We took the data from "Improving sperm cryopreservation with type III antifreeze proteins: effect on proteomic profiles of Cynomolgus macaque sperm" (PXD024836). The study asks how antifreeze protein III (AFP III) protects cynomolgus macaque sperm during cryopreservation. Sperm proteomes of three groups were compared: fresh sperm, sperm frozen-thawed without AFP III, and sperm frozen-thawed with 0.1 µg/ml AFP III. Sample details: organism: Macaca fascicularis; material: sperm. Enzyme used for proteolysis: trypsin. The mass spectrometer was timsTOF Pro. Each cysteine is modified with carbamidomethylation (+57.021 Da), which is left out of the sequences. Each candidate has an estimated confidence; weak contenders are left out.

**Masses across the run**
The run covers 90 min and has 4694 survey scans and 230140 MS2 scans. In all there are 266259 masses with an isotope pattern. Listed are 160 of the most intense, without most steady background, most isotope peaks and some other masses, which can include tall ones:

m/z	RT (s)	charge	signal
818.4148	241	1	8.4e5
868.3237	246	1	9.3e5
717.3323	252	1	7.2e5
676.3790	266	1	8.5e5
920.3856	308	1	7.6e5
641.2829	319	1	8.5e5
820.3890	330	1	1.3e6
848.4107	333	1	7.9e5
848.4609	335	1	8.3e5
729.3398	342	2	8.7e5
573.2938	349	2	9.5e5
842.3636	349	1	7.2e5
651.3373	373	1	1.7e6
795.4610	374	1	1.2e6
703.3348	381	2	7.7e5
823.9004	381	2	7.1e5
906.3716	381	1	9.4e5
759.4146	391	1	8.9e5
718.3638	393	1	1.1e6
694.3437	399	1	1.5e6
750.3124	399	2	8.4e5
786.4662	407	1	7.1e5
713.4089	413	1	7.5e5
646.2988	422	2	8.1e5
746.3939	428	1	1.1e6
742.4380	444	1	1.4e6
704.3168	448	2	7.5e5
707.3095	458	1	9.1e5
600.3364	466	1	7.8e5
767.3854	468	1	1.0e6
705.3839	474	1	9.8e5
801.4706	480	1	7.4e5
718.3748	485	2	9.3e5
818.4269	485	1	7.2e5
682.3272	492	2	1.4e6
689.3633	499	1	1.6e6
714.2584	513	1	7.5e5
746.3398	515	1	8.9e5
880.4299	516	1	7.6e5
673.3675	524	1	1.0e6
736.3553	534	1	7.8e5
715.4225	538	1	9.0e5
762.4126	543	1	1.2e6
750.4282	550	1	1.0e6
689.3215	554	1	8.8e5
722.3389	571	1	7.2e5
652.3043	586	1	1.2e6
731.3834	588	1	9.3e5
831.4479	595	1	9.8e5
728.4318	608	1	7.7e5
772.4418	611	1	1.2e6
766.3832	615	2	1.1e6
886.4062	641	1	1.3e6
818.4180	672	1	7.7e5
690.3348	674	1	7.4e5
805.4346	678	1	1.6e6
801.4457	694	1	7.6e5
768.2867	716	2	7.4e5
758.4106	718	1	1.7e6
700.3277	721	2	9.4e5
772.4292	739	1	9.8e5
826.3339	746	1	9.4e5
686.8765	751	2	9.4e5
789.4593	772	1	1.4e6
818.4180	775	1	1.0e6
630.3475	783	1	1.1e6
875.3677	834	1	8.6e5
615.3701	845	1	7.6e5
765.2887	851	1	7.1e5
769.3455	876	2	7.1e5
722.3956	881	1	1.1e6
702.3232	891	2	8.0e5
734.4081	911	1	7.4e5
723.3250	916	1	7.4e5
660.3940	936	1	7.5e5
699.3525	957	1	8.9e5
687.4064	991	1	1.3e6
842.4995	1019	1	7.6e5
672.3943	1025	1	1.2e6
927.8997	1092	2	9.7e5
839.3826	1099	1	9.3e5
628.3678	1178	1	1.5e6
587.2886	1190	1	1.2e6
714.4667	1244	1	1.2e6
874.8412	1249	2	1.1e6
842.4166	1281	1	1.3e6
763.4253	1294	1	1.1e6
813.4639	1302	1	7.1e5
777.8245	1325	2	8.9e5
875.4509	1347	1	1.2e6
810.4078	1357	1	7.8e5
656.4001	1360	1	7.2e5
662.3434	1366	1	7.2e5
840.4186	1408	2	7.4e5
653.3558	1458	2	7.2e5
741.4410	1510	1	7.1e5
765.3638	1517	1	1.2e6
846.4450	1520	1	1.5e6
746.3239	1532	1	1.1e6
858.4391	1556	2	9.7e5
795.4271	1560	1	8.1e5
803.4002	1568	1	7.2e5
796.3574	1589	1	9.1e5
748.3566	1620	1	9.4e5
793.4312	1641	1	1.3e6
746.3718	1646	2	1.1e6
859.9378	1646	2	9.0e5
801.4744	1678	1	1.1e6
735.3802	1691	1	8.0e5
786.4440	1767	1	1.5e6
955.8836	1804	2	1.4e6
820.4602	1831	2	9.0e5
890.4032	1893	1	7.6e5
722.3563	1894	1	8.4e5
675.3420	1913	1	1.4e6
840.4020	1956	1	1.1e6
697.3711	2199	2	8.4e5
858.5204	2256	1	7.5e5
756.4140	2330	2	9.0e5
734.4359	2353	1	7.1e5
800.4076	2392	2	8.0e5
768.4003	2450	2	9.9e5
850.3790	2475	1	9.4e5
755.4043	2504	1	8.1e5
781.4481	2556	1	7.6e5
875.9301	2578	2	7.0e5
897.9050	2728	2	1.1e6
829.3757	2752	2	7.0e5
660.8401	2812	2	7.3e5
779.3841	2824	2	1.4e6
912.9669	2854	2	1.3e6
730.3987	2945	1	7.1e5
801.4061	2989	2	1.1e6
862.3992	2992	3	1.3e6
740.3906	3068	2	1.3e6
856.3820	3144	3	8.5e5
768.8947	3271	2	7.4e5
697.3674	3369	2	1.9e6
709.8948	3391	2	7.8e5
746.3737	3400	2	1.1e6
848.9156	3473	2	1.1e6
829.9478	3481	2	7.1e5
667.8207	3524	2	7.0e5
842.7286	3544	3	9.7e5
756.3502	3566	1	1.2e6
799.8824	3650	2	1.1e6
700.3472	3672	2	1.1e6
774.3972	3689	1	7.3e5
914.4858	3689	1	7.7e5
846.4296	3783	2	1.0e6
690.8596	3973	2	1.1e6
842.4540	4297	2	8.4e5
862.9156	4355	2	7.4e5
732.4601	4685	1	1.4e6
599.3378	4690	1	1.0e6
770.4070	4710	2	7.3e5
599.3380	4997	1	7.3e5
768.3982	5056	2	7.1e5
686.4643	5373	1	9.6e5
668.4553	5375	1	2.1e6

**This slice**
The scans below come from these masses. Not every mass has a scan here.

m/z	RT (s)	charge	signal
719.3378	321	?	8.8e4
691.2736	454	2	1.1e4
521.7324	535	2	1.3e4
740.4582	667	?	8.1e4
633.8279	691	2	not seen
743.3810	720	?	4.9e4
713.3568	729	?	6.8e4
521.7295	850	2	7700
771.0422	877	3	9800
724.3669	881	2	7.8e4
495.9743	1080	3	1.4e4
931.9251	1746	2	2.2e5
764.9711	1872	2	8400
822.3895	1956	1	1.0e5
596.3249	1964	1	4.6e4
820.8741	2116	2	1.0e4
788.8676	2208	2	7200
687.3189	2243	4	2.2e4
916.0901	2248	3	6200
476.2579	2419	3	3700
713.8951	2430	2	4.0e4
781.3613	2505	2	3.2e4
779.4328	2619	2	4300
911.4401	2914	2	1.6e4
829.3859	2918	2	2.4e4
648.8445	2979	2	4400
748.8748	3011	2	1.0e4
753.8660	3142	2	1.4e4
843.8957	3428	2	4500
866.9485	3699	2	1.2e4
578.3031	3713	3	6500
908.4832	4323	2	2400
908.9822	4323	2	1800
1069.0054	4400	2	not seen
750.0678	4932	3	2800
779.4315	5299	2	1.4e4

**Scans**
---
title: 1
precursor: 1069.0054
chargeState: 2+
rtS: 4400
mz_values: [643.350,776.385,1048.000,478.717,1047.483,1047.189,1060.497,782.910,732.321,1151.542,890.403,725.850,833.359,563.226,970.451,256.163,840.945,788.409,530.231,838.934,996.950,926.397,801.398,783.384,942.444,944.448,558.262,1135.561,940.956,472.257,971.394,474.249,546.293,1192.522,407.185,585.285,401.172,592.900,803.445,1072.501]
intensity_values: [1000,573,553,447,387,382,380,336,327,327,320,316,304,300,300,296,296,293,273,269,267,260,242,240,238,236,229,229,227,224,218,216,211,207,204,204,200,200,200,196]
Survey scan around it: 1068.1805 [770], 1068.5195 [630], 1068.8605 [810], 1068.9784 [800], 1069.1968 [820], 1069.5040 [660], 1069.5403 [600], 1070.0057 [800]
Identified fragments: 558.262 (b10-NH3++) | 944.448 (b8) | 1060.497 (precursor-NH3++)
Interpretation: TGDWVAKWTSTSMPWAAAK[Carbamyl]
Match confidence: 0.30

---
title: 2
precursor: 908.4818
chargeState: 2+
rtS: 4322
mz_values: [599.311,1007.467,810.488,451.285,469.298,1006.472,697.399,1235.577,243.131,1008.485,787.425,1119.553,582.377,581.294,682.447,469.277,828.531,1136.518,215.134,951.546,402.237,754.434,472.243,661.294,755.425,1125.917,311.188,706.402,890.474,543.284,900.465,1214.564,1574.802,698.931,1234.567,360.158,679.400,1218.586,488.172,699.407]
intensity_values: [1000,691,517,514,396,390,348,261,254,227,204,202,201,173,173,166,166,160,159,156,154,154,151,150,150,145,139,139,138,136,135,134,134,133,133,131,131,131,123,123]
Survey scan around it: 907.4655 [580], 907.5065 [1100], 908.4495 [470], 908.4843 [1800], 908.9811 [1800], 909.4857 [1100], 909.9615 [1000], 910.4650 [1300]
Identified fragments: 215.134 (a2) | 243.131 (b2) | 451.285 (b4-H2O) | 469.298 (b4) | 582.377 (b5) | 599.311 (y5-NH3) | 679.400 (b6-H2O) | 697.399 (b6) | 787.425 (y14++) | 810.488 (b7) | 1006.472 (y9) | 1119.553 (y10) | 1234.567 (y11)
Interpretation: ELLLLDLSTDSAQELR
Match confidence: 0.55

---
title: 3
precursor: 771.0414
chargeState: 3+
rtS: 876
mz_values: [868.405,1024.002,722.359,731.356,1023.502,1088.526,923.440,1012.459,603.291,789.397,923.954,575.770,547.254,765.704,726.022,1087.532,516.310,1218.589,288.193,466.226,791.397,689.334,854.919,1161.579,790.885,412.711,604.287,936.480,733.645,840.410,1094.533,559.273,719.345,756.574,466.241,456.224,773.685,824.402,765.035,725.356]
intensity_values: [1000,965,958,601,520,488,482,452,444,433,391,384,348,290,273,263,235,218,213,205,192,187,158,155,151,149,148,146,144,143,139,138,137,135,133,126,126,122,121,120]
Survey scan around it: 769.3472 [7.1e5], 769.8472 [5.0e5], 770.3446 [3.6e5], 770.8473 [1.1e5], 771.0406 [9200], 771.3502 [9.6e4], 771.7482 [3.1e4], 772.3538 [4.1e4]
Identified fragments: 466.241 (b4) | 516.310 (y4) | 547.254 (b9++) | 575.770 (b10++) | 603.291 (b5) | 722.359 (y13++) | 725.356 (y19+++) | 731.356 (b6) | 765.035 (precursor-H2O+++) | 789.397 (y7) | 790.885 (y14++) | 840.410 (a7) | 854.919 (y15++) | 868.405 (b7) | 923.440 (y16++) | 936.480 (y8) | 1012.459 (b18++) | 1023.502 (y18++) | 1024.002 (y18++ isotope) | 1087.532 (y19++) | 1161.579 (y10) | 1218.589 (y11)
Interpretation: HQSLHQHPQGPQFGSEVELR
Match confidence: 0.99

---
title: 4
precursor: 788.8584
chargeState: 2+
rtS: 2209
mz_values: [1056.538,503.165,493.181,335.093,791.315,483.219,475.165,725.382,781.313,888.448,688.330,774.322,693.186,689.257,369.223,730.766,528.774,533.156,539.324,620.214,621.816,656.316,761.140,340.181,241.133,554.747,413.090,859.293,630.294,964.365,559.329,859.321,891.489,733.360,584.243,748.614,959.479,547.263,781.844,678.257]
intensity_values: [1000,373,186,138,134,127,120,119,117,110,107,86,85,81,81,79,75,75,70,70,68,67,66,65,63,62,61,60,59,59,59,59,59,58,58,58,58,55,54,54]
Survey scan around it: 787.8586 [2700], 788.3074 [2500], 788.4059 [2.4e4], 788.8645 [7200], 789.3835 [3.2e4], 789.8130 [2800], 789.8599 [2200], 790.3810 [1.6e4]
Identified fragments: 335.093 (b3) | 369.223 (y3) | 503.165 (b4-H2O) | 528.774 (y10++) | 539.324 (y5) | 621.816 (y11++) | 656.316 (y12-H2O++) | 689.257 (b6) | 725.382 (y7) | 888.448 (y8) | 959.479 (y9) | 1056.538 (y10)
Interpretation: SCSWPAYEGGLPPR
Match confidence: 0.99

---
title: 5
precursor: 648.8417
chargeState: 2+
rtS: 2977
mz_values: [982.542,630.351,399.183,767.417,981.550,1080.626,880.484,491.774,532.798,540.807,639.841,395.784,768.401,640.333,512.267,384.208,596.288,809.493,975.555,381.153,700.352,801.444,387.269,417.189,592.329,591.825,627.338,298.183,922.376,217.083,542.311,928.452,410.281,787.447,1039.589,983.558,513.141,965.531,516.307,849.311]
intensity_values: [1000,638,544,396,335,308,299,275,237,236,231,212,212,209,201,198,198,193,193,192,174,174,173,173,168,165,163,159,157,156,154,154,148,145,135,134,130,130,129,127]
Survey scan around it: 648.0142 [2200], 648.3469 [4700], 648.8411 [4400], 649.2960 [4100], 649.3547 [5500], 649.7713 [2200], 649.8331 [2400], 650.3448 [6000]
Identified fragments: 217.083 (b2) | 384.208 (y6++) | 387.269 (y3) | 399.183 (b4-H2O) | 417.189 (b4) | 512.267 (b5-H2O) | 516.307 (y4) | 540.807 (y9++) | 630.351 (y5) | 639.841 (precursor-H2O++) | 640.333 (precursor-NH3++) | 767.417 (y6) | 880.484 (y7) | 981.550 (y8) | 1080.626 (y9)
Interpretation: DTVTIHNEVLR
Match confidence: 0.99

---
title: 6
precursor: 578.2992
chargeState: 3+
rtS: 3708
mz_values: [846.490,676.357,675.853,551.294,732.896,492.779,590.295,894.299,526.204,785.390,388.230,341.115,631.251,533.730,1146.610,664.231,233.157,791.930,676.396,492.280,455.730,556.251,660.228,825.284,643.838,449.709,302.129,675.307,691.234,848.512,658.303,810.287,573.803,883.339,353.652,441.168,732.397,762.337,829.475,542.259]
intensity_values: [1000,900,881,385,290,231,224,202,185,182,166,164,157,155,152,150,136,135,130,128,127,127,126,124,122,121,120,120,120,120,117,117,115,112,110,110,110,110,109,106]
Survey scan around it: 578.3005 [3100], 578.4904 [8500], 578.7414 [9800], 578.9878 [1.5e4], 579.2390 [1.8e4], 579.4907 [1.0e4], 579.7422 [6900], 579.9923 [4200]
Identified fragments: 492.280 (y9++) | 573.803 (y10++) | 675.853 (y12++) | 676.357 (y12++ isotope) | 676.396 (y6) | 732.397 (y13++) | 829.475 (y8-NH3) | 846.490 (y8) | 1146.610 (y10)
Interpretation: DGPLGFYHGLSSTLLR
Match confidence: 0.90

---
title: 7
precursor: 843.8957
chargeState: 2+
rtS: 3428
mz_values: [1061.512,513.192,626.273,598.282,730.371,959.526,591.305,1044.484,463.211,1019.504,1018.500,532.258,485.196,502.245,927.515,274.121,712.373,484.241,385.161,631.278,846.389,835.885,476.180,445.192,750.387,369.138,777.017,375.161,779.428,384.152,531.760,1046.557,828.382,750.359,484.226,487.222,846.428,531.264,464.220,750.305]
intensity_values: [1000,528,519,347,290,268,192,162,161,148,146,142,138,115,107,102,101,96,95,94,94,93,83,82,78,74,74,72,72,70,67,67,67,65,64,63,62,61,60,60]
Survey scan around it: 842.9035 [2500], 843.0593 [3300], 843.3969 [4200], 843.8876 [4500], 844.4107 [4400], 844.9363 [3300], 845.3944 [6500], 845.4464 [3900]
Identified fragments: 384.152 (b3) | 463.211 (internal GYEI) | 485.196 (a4) | 513.192 (b4) | 531.264 (y8++) | 598.282 (a5) | 626.273 (b5) | 750.359 (y5) | 1044.484 (y8-NH3) | 1061.512 (y8)
Interpretation: YGYEIPVDMLCK[Carbamyl]R
Match confidence: 0.40

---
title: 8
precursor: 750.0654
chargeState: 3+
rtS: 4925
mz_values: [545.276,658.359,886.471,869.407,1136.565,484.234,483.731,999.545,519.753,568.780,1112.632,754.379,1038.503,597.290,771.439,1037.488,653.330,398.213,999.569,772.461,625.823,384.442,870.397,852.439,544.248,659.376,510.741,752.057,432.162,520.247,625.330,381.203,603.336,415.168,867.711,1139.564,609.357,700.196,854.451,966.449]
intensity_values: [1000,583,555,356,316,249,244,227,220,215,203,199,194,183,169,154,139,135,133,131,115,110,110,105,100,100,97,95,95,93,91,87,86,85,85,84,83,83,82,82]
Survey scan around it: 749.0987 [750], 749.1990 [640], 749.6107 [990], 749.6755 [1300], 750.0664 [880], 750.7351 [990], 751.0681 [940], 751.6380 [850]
Identified fragments: 398.213 (b3) | 483.731 (b9++) | 484.234 (b9++ isotope) | 545.276 (y4) | 568.780 (b11++) | 625.330 (b12++) | 653.330 (b6) | 658.359 (y5) | 754.379 (b7) | 771.439 (y6) | 869.407 (b8) | 886.471 (y7) | 966.449 (b9) | 999.569 (y8) | 1037.488 (b10) | 1112.632 (y9) | 1136.565 (b11)
Interpretation: HFIPGTTDPAVILDLLPLCR
Match confidence: 0.99

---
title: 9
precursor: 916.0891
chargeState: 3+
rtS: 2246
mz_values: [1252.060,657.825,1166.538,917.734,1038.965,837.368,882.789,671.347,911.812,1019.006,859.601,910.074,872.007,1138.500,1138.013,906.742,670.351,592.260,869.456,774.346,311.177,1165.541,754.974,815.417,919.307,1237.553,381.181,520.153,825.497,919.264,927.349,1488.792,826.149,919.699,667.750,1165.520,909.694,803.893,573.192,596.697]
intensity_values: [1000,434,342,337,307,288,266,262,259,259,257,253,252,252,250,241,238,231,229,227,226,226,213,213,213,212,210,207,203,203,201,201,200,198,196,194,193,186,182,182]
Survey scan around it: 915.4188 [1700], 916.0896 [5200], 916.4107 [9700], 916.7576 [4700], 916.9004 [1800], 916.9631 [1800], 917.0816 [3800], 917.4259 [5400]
Identified fragments: 657.825 (y12++) | 670.351 (b8) | 837.368 (b19++) | 1038.965 (y20++) | 1138.013 (b24++) | 1165.541 (y23++) | 1252.060 (b26++)
Interpretation: GSSGKPGVGPDGDFSSPGSGHYMLLDPK
Match confidence: 0.60

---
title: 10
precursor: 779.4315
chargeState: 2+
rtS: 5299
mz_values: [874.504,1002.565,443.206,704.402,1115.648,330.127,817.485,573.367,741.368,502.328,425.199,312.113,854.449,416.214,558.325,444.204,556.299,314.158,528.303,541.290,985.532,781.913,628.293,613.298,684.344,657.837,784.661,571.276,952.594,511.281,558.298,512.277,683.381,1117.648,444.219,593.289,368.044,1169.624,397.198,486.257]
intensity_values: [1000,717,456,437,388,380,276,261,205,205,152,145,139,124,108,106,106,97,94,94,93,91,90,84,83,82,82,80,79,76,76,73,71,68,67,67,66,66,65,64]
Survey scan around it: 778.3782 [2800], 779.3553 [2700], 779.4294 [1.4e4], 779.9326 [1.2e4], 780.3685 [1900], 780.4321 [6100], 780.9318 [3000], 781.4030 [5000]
Identified fragments: 312.113 (b3-H2O) | 330.127 (b3) | 425.199 (b4-H2O) | 443.206 (b4) | 502.328 (y4) | 556.299 (b5) | 558.325 (y10++) | 573.367 (y5) | 684.344 (b6) | 704.402 (y6) | 741.368 (b7) | 817.485 (y7) | 854.449 (b8) | 874.504 (y8) | 985.532 (y9-NH3) | 1002.565 (y9) | 1115.648 (y10) | 1169.624 (b11)
Interpretation: EAEIIQGIMALLTR
Match confidence: 0.99

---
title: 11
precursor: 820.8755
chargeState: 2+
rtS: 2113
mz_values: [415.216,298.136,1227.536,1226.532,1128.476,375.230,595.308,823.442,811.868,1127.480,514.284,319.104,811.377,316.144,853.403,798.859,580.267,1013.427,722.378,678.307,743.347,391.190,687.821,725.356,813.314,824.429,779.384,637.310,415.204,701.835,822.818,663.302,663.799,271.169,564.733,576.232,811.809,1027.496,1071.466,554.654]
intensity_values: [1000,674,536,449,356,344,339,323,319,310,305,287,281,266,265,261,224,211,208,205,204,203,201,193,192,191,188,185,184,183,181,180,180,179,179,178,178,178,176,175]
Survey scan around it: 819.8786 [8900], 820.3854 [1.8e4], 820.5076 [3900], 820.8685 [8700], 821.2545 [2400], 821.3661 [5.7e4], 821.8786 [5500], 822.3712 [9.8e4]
Identified fragments: 271.169 (y2-NH3) | 298.136 (b3-H2O) | 316.144 (b3) | 375.230 (y3) | 415.216 (b4) | 514.284 (b5) | 595.308 (y5) | 663.302 (y11++) | 663.799 (y11++ isotope) | 811.868 (precursor-H2O++) | 853.403 (y7) | 1013.427 (y8) | 1127.480 (y9) | 1128.476 (y9 isotope) | 1226.532 (y10) | 1227.536 (y10 isotope)
Interpretation: DSIVVNCEEGYSLR
Match confidence: 0.99

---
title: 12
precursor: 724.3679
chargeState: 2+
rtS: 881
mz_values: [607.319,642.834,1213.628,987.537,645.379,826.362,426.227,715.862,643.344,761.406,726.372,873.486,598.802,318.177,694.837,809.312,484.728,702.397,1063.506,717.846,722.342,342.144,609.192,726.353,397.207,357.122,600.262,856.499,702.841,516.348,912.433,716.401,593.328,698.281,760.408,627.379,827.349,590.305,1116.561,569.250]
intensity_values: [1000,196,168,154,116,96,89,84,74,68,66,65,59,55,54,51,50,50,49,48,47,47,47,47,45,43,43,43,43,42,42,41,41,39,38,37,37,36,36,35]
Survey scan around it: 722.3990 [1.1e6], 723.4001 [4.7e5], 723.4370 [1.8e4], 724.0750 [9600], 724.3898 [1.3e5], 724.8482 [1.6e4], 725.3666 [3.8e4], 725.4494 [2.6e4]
Identified fragments: 516.348 (y4) | 569.250 (internal PENLD) | 598.802 (y10-NH3++) | 607.319 (y10++) | 627.379 (y5-H2O) | 642.834 (y11++) | 645.379 (y5) | 715.862 (precursor-NH3++) | 760.408 (y6) | 873.486 (y7) | 987.537 (y8) | 1116.561 (y9) | 1213.628 (y10)
Interpretation: YAPENLDEQIKK
Match confidence: 0.90

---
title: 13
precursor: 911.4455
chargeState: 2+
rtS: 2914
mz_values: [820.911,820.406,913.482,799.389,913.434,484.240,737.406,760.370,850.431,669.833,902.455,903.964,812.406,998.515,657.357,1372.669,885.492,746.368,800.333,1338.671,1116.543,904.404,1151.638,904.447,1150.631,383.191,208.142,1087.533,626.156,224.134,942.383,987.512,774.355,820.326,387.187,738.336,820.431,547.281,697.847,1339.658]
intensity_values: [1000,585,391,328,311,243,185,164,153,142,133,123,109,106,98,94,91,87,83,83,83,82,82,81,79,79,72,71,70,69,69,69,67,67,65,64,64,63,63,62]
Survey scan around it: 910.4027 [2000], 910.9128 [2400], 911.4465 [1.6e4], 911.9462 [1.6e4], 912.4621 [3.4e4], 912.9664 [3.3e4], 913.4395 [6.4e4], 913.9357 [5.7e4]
Identified fragments: 383.191 (b4) | 484.240 (b5) | 669.833 (y11++) | 850.431 (y7) | 902.455 (precursor-H2O++) | 1338.671 (y11)
Interpretation: PVGETPDYINFNNITK
Match confidence: 0.55

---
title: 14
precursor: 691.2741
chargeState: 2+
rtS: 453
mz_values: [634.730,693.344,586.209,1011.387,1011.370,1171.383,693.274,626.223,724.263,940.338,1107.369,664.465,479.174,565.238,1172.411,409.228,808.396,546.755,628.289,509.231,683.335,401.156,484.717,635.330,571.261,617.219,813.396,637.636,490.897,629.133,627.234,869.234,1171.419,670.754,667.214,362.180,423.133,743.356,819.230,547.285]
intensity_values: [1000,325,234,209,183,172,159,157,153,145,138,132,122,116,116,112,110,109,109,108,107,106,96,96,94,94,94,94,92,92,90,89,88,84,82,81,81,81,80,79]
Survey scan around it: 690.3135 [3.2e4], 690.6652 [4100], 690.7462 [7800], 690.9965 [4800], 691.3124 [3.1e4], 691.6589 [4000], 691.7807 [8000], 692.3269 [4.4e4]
Identified fragments: 571.261 (b5) | 586.209 (y9++) | 626.223 (y10-NH3++) | 634.730 (y10++) | 724.263 (y5) | 940.338 (y7) | 1011.387 (y8) | 1107.369 (b9) | 1171.419 (y9)
Interpretation: LPCAESCECQK
Match confidence: 0.99

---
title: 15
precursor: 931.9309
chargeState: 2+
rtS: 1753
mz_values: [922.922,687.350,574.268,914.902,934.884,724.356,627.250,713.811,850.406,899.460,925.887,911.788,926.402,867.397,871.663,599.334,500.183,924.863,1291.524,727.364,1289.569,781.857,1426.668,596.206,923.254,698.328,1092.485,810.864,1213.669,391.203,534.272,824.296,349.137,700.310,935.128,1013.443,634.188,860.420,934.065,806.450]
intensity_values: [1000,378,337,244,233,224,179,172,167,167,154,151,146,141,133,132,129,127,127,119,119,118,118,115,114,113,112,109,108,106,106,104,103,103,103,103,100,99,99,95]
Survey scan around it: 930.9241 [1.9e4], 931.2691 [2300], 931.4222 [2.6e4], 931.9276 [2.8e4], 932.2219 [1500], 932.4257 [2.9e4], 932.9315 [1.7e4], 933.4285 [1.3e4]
Identified fragments: 574.268 (b5) | 687.350 (b6) | 724.356 (y6) | 810.864 (y14++) | 850.406 (b7) | 922.922 (precursor-H2O++) | 1013.443 (y9)
Interpretation: ELGHHIYSSDSSFEVR
Match confidence: 0.90

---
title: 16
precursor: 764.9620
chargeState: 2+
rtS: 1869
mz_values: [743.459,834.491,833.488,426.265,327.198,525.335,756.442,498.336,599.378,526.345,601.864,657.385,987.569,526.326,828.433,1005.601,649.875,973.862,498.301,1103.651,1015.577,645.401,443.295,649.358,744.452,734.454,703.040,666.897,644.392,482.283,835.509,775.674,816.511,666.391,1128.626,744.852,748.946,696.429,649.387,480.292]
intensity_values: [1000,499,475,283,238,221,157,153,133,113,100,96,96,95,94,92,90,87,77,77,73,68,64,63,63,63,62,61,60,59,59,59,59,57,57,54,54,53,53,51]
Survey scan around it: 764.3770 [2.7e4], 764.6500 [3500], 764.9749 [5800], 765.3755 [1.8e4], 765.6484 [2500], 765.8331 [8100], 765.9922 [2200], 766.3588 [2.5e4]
Identified fragments: 327.198 (b3) | 426.265 (b4) | 498.301 (internal QVVK[Carbamyl]) | 498.336 (y4) | 525.335 (b5) | 599.378 (y5) | 601.864 (y10++) | 657.385 (y11-NH3++) | 696.429 (b6) | 756.442 (precursor-NH3++) | 833.488 (y7) | 834.491 (y7 isotope) | 987.569 (y8-NH3) | 1103.651 (y9) | 1128.626 (b10)
Interpretation: VVQVVK[Carbamyl]PHTPLIR
Match confidence: 0.90

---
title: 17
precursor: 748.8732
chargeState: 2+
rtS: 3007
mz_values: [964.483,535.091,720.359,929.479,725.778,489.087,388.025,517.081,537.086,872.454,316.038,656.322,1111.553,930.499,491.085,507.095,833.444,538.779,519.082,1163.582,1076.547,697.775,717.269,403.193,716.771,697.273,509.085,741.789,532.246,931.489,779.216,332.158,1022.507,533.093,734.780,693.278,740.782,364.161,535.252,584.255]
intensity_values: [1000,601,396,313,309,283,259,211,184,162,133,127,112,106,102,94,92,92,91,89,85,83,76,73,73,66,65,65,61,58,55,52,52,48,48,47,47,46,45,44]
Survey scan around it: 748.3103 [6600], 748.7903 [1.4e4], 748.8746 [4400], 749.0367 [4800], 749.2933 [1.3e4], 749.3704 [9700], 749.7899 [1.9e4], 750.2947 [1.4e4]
Identified fragments: 403.193 (b4-H2O) | 538.779 (y9++) | 872.454 (y7) | 929.479 (y8) | 1076.547 (y9) | 1163.582 (y10)
Interpretation: SVFSFGPQLQCVK
Match confidence: 0.90

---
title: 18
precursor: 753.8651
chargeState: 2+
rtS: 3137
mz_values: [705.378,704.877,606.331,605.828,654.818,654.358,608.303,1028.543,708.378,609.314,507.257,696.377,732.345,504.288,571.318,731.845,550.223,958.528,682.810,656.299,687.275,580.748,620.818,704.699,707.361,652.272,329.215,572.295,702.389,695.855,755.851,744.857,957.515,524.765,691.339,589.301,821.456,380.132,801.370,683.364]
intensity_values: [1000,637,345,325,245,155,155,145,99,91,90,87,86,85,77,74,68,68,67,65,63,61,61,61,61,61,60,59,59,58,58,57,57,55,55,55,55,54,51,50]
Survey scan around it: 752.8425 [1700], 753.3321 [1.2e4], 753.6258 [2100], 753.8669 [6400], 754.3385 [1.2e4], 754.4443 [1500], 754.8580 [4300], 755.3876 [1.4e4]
Identified fragments: 329.215 (y3-H2O) | 507.257 (y4) | 550.223 (b5) | 571.318 (y10++) | 589.301 (b6-H3PO4) | 605.828 (y11-H3PO4++) | 606.331 (y11-H3PO4++ isotope) | 608.303 (y5) | 654.358 (y12-H3PO4++) | 654.818 (y11++) | 687.275 (b6) | 702.389 (b7-H3PO4) | 704.877 (precursor-H3PO4++) | 705.378 (precursor-H3PO4++ isotope) | 707.361 (y6) | 744.857 (precursor-H2O++) | 957.515 (y8) | 1028.543 (y9)
Interpretation: TPS[Phospho]LAHLVTCLSK
Match confidence: 0.98

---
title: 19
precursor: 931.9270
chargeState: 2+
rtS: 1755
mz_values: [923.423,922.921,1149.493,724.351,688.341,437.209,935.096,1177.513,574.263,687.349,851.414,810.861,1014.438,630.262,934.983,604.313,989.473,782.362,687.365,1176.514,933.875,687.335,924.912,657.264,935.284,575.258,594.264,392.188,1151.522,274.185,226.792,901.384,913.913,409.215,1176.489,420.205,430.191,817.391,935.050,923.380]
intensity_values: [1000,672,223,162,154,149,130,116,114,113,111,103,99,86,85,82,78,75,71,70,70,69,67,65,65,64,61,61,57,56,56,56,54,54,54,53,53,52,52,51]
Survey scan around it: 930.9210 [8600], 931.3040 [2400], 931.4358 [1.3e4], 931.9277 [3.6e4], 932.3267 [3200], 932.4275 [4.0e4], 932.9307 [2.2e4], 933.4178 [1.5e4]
Same precursor as scan 15 and at about the same time. The peaks in common include scan 15's b5, b6, y6 and y14++.
Identified fragments: 274.185 (y2) | 409.215 (a4) | 437.209 (b4) | 574.263 (b5) | 687.365 (b6) | 724.351 (y6) | 782.362 (y13++) | 810.861 (y14++) | 922.921 (precursor-H2O++) | 923.423 (precursor-NH3++) | 1176.514 (y10)
Interpretation: ELGHHIYSSDSSFEVR
Match confidence: 0.80

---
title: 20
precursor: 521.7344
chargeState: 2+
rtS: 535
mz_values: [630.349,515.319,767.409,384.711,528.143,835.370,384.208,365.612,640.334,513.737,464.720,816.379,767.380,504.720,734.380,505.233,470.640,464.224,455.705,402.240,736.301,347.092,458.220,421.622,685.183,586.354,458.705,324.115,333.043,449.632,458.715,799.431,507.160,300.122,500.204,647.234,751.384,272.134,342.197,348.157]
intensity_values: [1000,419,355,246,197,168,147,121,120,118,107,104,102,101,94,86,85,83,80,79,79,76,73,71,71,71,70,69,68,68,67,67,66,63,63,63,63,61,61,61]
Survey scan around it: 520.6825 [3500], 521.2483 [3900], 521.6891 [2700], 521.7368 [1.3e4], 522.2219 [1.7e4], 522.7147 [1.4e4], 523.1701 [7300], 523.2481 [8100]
Identified fragments: 272.134 (y2-NH3) | 342.197 (internal DLL) | 384.208 (y6++) | 402.240 (y3) | 455.705 (y7-NH3++) | 464.224 (y7++) | 515.319 (y4) | 528.143 (b4) | 630.349 (y5) | 736.301 (b6-H2O) | 767.409 (y6)
Interpretation: DCHDLLNR
Match confidence: 0.99

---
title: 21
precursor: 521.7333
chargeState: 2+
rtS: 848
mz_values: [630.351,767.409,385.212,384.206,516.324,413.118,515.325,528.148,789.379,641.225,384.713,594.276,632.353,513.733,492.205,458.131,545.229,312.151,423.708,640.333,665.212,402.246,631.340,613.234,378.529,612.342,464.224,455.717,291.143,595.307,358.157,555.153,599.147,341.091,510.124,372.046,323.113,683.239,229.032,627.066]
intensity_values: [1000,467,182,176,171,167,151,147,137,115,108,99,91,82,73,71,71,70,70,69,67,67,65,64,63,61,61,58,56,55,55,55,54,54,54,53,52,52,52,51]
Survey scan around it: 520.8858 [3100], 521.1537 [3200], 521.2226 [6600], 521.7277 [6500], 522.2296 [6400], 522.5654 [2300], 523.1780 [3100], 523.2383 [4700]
The same precursor as scan 20, but 5 min later. Shared peaks include that scan's b4, y3, y4, y5, y6, y6++ and y7++.
Identified fragments: 384.206 (y6++) | 385.212 (y3-NH3) | 402.246 (y3) | 413.118 (b3) | 455.717 (y7-NH3++) | 464.224 (y7++) | 515.325 (y4) | 528.148 (b4) | 612.342 (y5-H2O) | 613.234 (a5) | 630.351 (y5) | 641.225 (b5) | 767.409 (y6)
Interpretation: DCHDLLNR
Match confidence: 0.99

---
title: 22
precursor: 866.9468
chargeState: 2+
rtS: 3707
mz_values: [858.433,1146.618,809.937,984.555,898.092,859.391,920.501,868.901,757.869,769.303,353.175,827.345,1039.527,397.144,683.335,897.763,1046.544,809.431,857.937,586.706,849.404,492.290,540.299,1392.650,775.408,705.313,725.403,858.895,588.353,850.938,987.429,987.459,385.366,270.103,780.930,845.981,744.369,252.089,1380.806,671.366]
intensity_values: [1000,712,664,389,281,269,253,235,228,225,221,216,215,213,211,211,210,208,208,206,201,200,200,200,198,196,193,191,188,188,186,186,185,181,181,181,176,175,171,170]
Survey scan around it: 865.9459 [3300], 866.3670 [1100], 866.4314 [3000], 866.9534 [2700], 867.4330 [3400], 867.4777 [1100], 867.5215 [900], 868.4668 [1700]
Identified fragments: 270.103 (b3) | 492.290 (y9++) | 780.930 (y14++) | 809.431 (y15++) | 857.937 (precursor-H2O++) | 858.433 (precursor-NH3++) | 1146.618 (y10)
Interpretation: DGPLGFYHGLSSTLLR
Match confidence: 0.90

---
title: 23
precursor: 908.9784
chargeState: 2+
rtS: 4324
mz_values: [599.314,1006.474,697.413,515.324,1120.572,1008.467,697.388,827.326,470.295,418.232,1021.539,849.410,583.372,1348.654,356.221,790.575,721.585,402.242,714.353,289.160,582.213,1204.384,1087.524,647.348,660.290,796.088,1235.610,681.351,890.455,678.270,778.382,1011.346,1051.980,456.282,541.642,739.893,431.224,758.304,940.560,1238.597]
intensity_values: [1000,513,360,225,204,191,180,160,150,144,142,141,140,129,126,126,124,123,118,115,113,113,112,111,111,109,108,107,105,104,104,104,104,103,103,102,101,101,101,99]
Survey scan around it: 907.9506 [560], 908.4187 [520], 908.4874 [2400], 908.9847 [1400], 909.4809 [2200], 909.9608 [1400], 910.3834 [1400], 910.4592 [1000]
Identified fragments: 356.221 (b3) | 697.413 (b6) | 1006.474 (y9)
Interpretation: ELLLLDLGTDSTQELR picked at isotope +1
Match confidence: 0.30
Alternatives: ELLLLDLSTDSAQELR picked at isotope +1, probability 0.15; NRTGQALEHLDHRLR picked at isotope +1, probability 0.10

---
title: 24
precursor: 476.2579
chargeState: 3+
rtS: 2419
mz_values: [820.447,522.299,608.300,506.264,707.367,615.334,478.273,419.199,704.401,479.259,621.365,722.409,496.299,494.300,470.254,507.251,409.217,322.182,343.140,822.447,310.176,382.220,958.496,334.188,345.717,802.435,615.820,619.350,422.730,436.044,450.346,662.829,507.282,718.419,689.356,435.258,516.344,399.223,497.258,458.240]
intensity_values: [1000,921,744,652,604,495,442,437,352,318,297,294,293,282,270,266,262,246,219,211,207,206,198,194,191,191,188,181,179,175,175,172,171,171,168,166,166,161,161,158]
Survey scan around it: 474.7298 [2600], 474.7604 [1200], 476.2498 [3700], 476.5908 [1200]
Against scan 18, this peptide measures about 79.96 Da lighter. Shared peaks include that scan's y4, y5 and y6. Shifted by that mass: that scan's b5 to 470.254.
Identified fragments: 322.182 (internal LAH) | 399.223 (b4) | 409.217 (internal SLAH) | 470.254 (b5) | 479.259 (y8++) | 506.264 (y9-NH3++) | 507.251 (y4) | 608.300 (y5) | 619.350 (internal PSLAHL) | 689.356 (y6-H2O) | 707.367 (y6) | 802.435 (y7-H2O) | 820.447 (y7)
Interpretation: TPSLAHLVTCLSK
Match confidence: 0.99

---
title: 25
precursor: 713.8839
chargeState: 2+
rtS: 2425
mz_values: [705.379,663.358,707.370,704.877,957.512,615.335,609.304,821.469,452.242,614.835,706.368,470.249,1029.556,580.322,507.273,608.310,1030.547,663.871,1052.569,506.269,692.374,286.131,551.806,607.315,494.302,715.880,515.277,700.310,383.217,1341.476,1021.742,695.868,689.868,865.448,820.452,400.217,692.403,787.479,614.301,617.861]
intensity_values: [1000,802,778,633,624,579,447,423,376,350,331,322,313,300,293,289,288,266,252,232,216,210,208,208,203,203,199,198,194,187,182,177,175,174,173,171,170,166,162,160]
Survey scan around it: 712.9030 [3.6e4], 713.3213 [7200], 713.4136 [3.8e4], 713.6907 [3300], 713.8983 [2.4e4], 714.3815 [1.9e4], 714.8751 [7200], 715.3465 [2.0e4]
Compared with scan 18, the neutral mass is about 79.96 Da lighter. Shared peaks include that scan's y6 and y8. Shifted by that mass, divided by the ion's charge: scan 18's b6 to 607.315, y11++ to 614.835.
Identified fragments: 506.269 (y9-NH3++) | 607.315 (b6) | 614.835 (y11++) | 663.358 (y12++) | 704.877 (precursor-H2O++) | 705.379 (precursor-H2O++ isotope) | 707.370 (y6) | 820.452 (y7) | 957.512 (y8)
Interpretation: TPSLAHLVTCLSK
Match confidence: 0.99

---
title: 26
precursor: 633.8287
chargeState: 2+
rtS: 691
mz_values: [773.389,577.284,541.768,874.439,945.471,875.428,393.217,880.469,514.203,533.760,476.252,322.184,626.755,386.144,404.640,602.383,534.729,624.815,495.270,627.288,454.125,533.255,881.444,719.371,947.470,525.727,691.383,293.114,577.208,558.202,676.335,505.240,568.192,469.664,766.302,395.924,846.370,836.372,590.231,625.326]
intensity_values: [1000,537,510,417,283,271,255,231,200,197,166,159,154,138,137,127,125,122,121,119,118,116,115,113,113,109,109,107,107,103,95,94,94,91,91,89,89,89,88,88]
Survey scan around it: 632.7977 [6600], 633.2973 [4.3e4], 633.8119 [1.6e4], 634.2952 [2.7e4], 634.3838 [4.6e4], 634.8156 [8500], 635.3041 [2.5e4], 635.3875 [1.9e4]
Identified fragments: 322.184 (b3) | 386.144 (internal PQC) | 393.217 (b4) | 476.252 (b5-H2O) | 514.203 (internal PQCQ) | 533.255 (y9-NH3++) | 541.768 (y9++) | 577.284 (y10++) | 624.815 (precursor-H2O++) | 627.288 (internal PQCQI) | 676.335 (y5) | 691.383 (a7) | 719.371 (b7) | 773.389 (y6) | 874.439 (y7) | 945.471 (y8)
Interpretation: IAHATPQCQIK
Match confidence: 0.99

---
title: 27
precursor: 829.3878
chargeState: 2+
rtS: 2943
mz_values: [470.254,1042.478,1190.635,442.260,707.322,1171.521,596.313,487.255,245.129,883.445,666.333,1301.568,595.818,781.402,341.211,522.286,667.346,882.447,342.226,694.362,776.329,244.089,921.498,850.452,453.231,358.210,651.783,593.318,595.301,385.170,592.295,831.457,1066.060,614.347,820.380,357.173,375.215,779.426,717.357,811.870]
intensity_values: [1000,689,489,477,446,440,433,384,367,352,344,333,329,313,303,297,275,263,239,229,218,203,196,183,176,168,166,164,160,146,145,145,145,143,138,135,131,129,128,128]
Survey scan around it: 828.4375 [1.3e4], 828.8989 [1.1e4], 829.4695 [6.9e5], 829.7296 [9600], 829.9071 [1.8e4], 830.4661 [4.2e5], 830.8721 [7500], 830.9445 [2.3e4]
Identified fragments: 245.129 (b2) | 358.210 (b3) | 375.215 (y3) | 487.255 (b4) | 522.286 (y4) | 593.318 (y5) | 694.362 (y6) | 707.322 (y12++) | 776.329 (b6) | 781.402 (y7) | 820.380 (precursor-H2O++) | 882.447 (y8) | 1042.478 (y9) | 1171.521 (y10)
Interpretation: MLLEECTSTAFLDK
Match confidence: 0.99

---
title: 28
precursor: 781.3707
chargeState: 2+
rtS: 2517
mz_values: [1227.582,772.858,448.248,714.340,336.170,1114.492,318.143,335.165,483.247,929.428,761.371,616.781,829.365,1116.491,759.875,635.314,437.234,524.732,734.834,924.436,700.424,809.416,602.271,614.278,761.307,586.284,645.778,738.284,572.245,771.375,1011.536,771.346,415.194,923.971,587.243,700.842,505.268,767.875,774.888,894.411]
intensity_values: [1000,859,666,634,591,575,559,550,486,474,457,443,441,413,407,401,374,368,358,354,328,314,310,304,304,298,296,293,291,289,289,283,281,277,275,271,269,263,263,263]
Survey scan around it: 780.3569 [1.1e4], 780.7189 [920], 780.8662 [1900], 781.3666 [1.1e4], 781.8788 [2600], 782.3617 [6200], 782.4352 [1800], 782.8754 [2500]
Identified fragments: 318.143 (b2-NH3) | 335.165 (b2) | 415.194 (y6++) | 448.248 (b3) | 505.268 (b4) | 586.284 (y4) | 714.340 (y5) | 772.858 (precursor-NH3++) | 829.365 (y6) | 1114.492 (y9) | 1227.582 (y10)
Interpretation: YK[Carbamyl]LGEVDQEFYK
Match confidence: 0.85

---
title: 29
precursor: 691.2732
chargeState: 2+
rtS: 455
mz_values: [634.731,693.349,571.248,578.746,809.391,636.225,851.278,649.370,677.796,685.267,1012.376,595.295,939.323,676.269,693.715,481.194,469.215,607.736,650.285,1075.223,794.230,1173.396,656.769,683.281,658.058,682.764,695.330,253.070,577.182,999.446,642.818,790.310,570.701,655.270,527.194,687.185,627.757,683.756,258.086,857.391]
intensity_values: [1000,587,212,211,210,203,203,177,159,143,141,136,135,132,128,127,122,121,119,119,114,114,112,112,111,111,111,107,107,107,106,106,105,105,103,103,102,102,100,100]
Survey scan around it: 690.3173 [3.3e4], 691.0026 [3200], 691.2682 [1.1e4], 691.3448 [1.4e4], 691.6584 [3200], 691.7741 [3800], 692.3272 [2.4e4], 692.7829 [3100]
Identified fragments: 571.248 (b5) | 634.731 (y10++) | 682.764 (precursor-NH3++)
Interpretation: LPCAESCECQK
Match confidence: 0.35

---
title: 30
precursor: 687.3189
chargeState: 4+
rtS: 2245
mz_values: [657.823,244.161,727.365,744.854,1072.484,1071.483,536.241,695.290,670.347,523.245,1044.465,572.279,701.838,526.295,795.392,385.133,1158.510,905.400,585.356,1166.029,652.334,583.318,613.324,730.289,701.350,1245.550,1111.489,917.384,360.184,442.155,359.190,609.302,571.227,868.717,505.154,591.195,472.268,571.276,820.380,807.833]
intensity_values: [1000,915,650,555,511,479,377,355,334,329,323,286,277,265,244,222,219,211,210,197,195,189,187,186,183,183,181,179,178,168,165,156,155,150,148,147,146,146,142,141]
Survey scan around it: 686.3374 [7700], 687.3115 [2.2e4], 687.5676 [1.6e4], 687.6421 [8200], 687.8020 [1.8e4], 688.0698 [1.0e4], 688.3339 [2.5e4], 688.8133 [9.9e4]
Identified fragments: 244.161 (y2) | 359.190 (y3) | 360.184 (internal SSGK) | 385.133 (internal PDGD) | 472.268 (y4) | 523.245 (internal PGVGPD) | 571.276 (b7) | 572.279 (y10-NH3++) | 585.356 (y5) | 609.302 (y11++) | 652.334 (b8-H2O) | 657.823 (y12++) | 670.347 (b8) | 727.365 (b9) | 744.854 (y14++) | 1111.489 (b13)
Interpretation: GSSGKPGVGPDGDFSSPGSGHYMLLDPK
Match confidence: 0.90

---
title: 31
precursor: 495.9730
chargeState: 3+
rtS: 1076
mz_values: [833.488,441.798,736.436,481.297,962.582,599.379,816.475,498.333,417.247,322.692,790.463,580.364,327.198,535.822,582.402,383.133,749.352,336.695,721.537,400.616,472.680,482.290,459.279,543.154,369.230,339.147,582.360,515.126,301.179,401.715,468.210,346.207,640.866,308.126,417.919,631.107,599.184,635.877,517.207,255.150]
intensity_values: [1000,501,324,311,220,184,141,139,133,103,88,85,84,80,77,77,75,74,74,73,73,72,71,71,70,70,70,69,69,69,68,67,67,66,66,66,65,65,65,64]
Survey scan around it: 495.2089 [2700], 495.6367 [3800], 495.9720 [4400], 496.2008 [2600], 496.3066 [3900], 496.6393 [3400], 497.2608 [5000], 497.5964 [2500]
Against scan 16, this peptide measures about 43.01 Da lighter. Shared peaks include that scan's b3, y4, y5 and y7. Moved by the same mass, divided by the ion's charge: scan 16's y10++ to 580.364.
Identified fragments: 327.198 (b3) | 417.247 (y7++) | 481.297 (y8++) | 498.333 (y4) | 580.364 (y10++) | 599.379 (y5) | 635.877 (y11-NH3++) | 736.436 (y6) | 833.488 (y7)
Interpretation: VVQVVKPHTPLIR
Match confidence: 0.99

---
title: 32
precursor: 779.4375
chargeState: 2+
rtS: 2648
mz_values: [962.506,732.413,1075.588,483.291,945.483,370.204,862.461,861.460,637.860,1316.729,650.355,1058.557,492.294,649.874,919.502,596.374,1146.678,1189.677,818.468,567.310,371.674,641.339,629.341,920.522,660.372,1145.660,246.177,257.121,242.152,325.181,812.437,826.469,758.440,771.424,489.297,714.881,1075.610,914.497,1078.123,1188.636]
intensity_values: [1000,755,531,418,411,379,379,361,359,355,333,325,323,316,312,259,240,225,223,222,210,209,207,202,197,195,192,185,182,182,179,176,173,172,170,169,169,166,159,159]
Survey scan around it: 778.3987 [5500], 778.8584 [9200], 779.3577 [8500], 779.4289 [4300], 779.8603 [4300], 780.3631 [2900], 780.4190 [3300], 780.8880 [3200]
Identified fragments: 242.152 (b2) | 246.177 (y2) | 257.121 (internal QQ) | 370.204 (b3) | 483.291 (b4) | 596.374 (b5) | 649.874 (y11-H2O++) | 650.355 (y11-NH3++) | 732.413 (y6) | 826.469 (b7) | 861.460 (y7) | 862.461 (y7 isotope) | 945.483 (y8-NH3) | 962.506 (y8) | 1058.557 (y9-NH3) | 1075.610 (y9) | 1316.729 (y11)
Interpretation: IQQILTESLK[Carbamyl]DVK
Match confidence: 0.65

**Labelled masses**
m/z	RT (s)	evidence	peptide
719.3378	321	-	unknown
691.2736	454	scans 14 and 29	LPCAESCECQK
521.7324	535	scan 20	DCHDLLNR
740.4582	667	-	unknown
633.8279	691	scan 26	IAHATPQCQIK
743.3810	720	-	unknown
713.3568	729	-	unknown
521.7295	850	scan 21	DCHDLLNR
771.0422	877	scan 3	HQSLHQHPQGPQFGSEVELR
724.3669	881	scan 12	YAPENLDEQIKK
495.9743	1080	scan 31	VVQVVKPHTPLIR
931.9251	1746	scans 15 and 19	ELGHHIYSSDSSFEVR
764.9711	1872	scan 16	VVQVVK[Carbamyl]PHTPLIR
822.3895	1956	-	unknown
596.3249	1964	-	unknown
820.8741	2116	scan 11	DSIVVNCEEGYSLR
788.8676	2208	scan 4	SCSWPAYEGGLPPR
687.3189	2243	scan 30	GSSGKPGVGPDGDFSSPGSGHYMLLDPK
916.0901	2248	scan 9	GSSGKPGVGPDGDFSSPGSGHYMLLDPK (uncertain)
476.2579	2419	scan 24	TPSLAHLVTCLSK
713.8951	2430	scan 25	TPSLAHLVTCLSK
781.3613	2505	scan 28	YK[Carbamyl]LGEVDQEFYK
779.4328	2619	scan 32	IQQILTESLK[Carbamyl]DVK (uncertain)
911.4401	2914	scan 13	PVGETPDYINFNNITK (uncertain)
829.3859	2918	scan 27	MLLEECTSTAFLDK
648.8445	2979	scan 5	DTVTIHNEVLR
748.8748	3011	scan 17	SVFSFGPQLQCVK
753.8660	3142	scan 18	TPS[Phospho]LAHLVTCLSK
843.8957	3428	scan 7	YGYEIPVDMLCK[Carbamyl]R (only a guess)
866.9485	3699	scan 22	DGPLGFYHGLSSTLLR
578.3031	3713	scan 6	DGPLGFYHGLSSTLLR
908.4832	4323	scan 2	ELLLLDLSTDSAQELR (uncertain)
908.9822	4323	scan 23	ELLLLDLGTDSTQELR picked at isotope +1 (only a guess)
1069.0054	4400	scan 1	TGDWVAKWTSTSMPWAAAK[Carbamyl] (only a guess)
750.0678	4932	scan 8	HFIPGTTDPAVILDLLPLCR
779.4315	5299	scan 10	EAEIIQGIMALLTR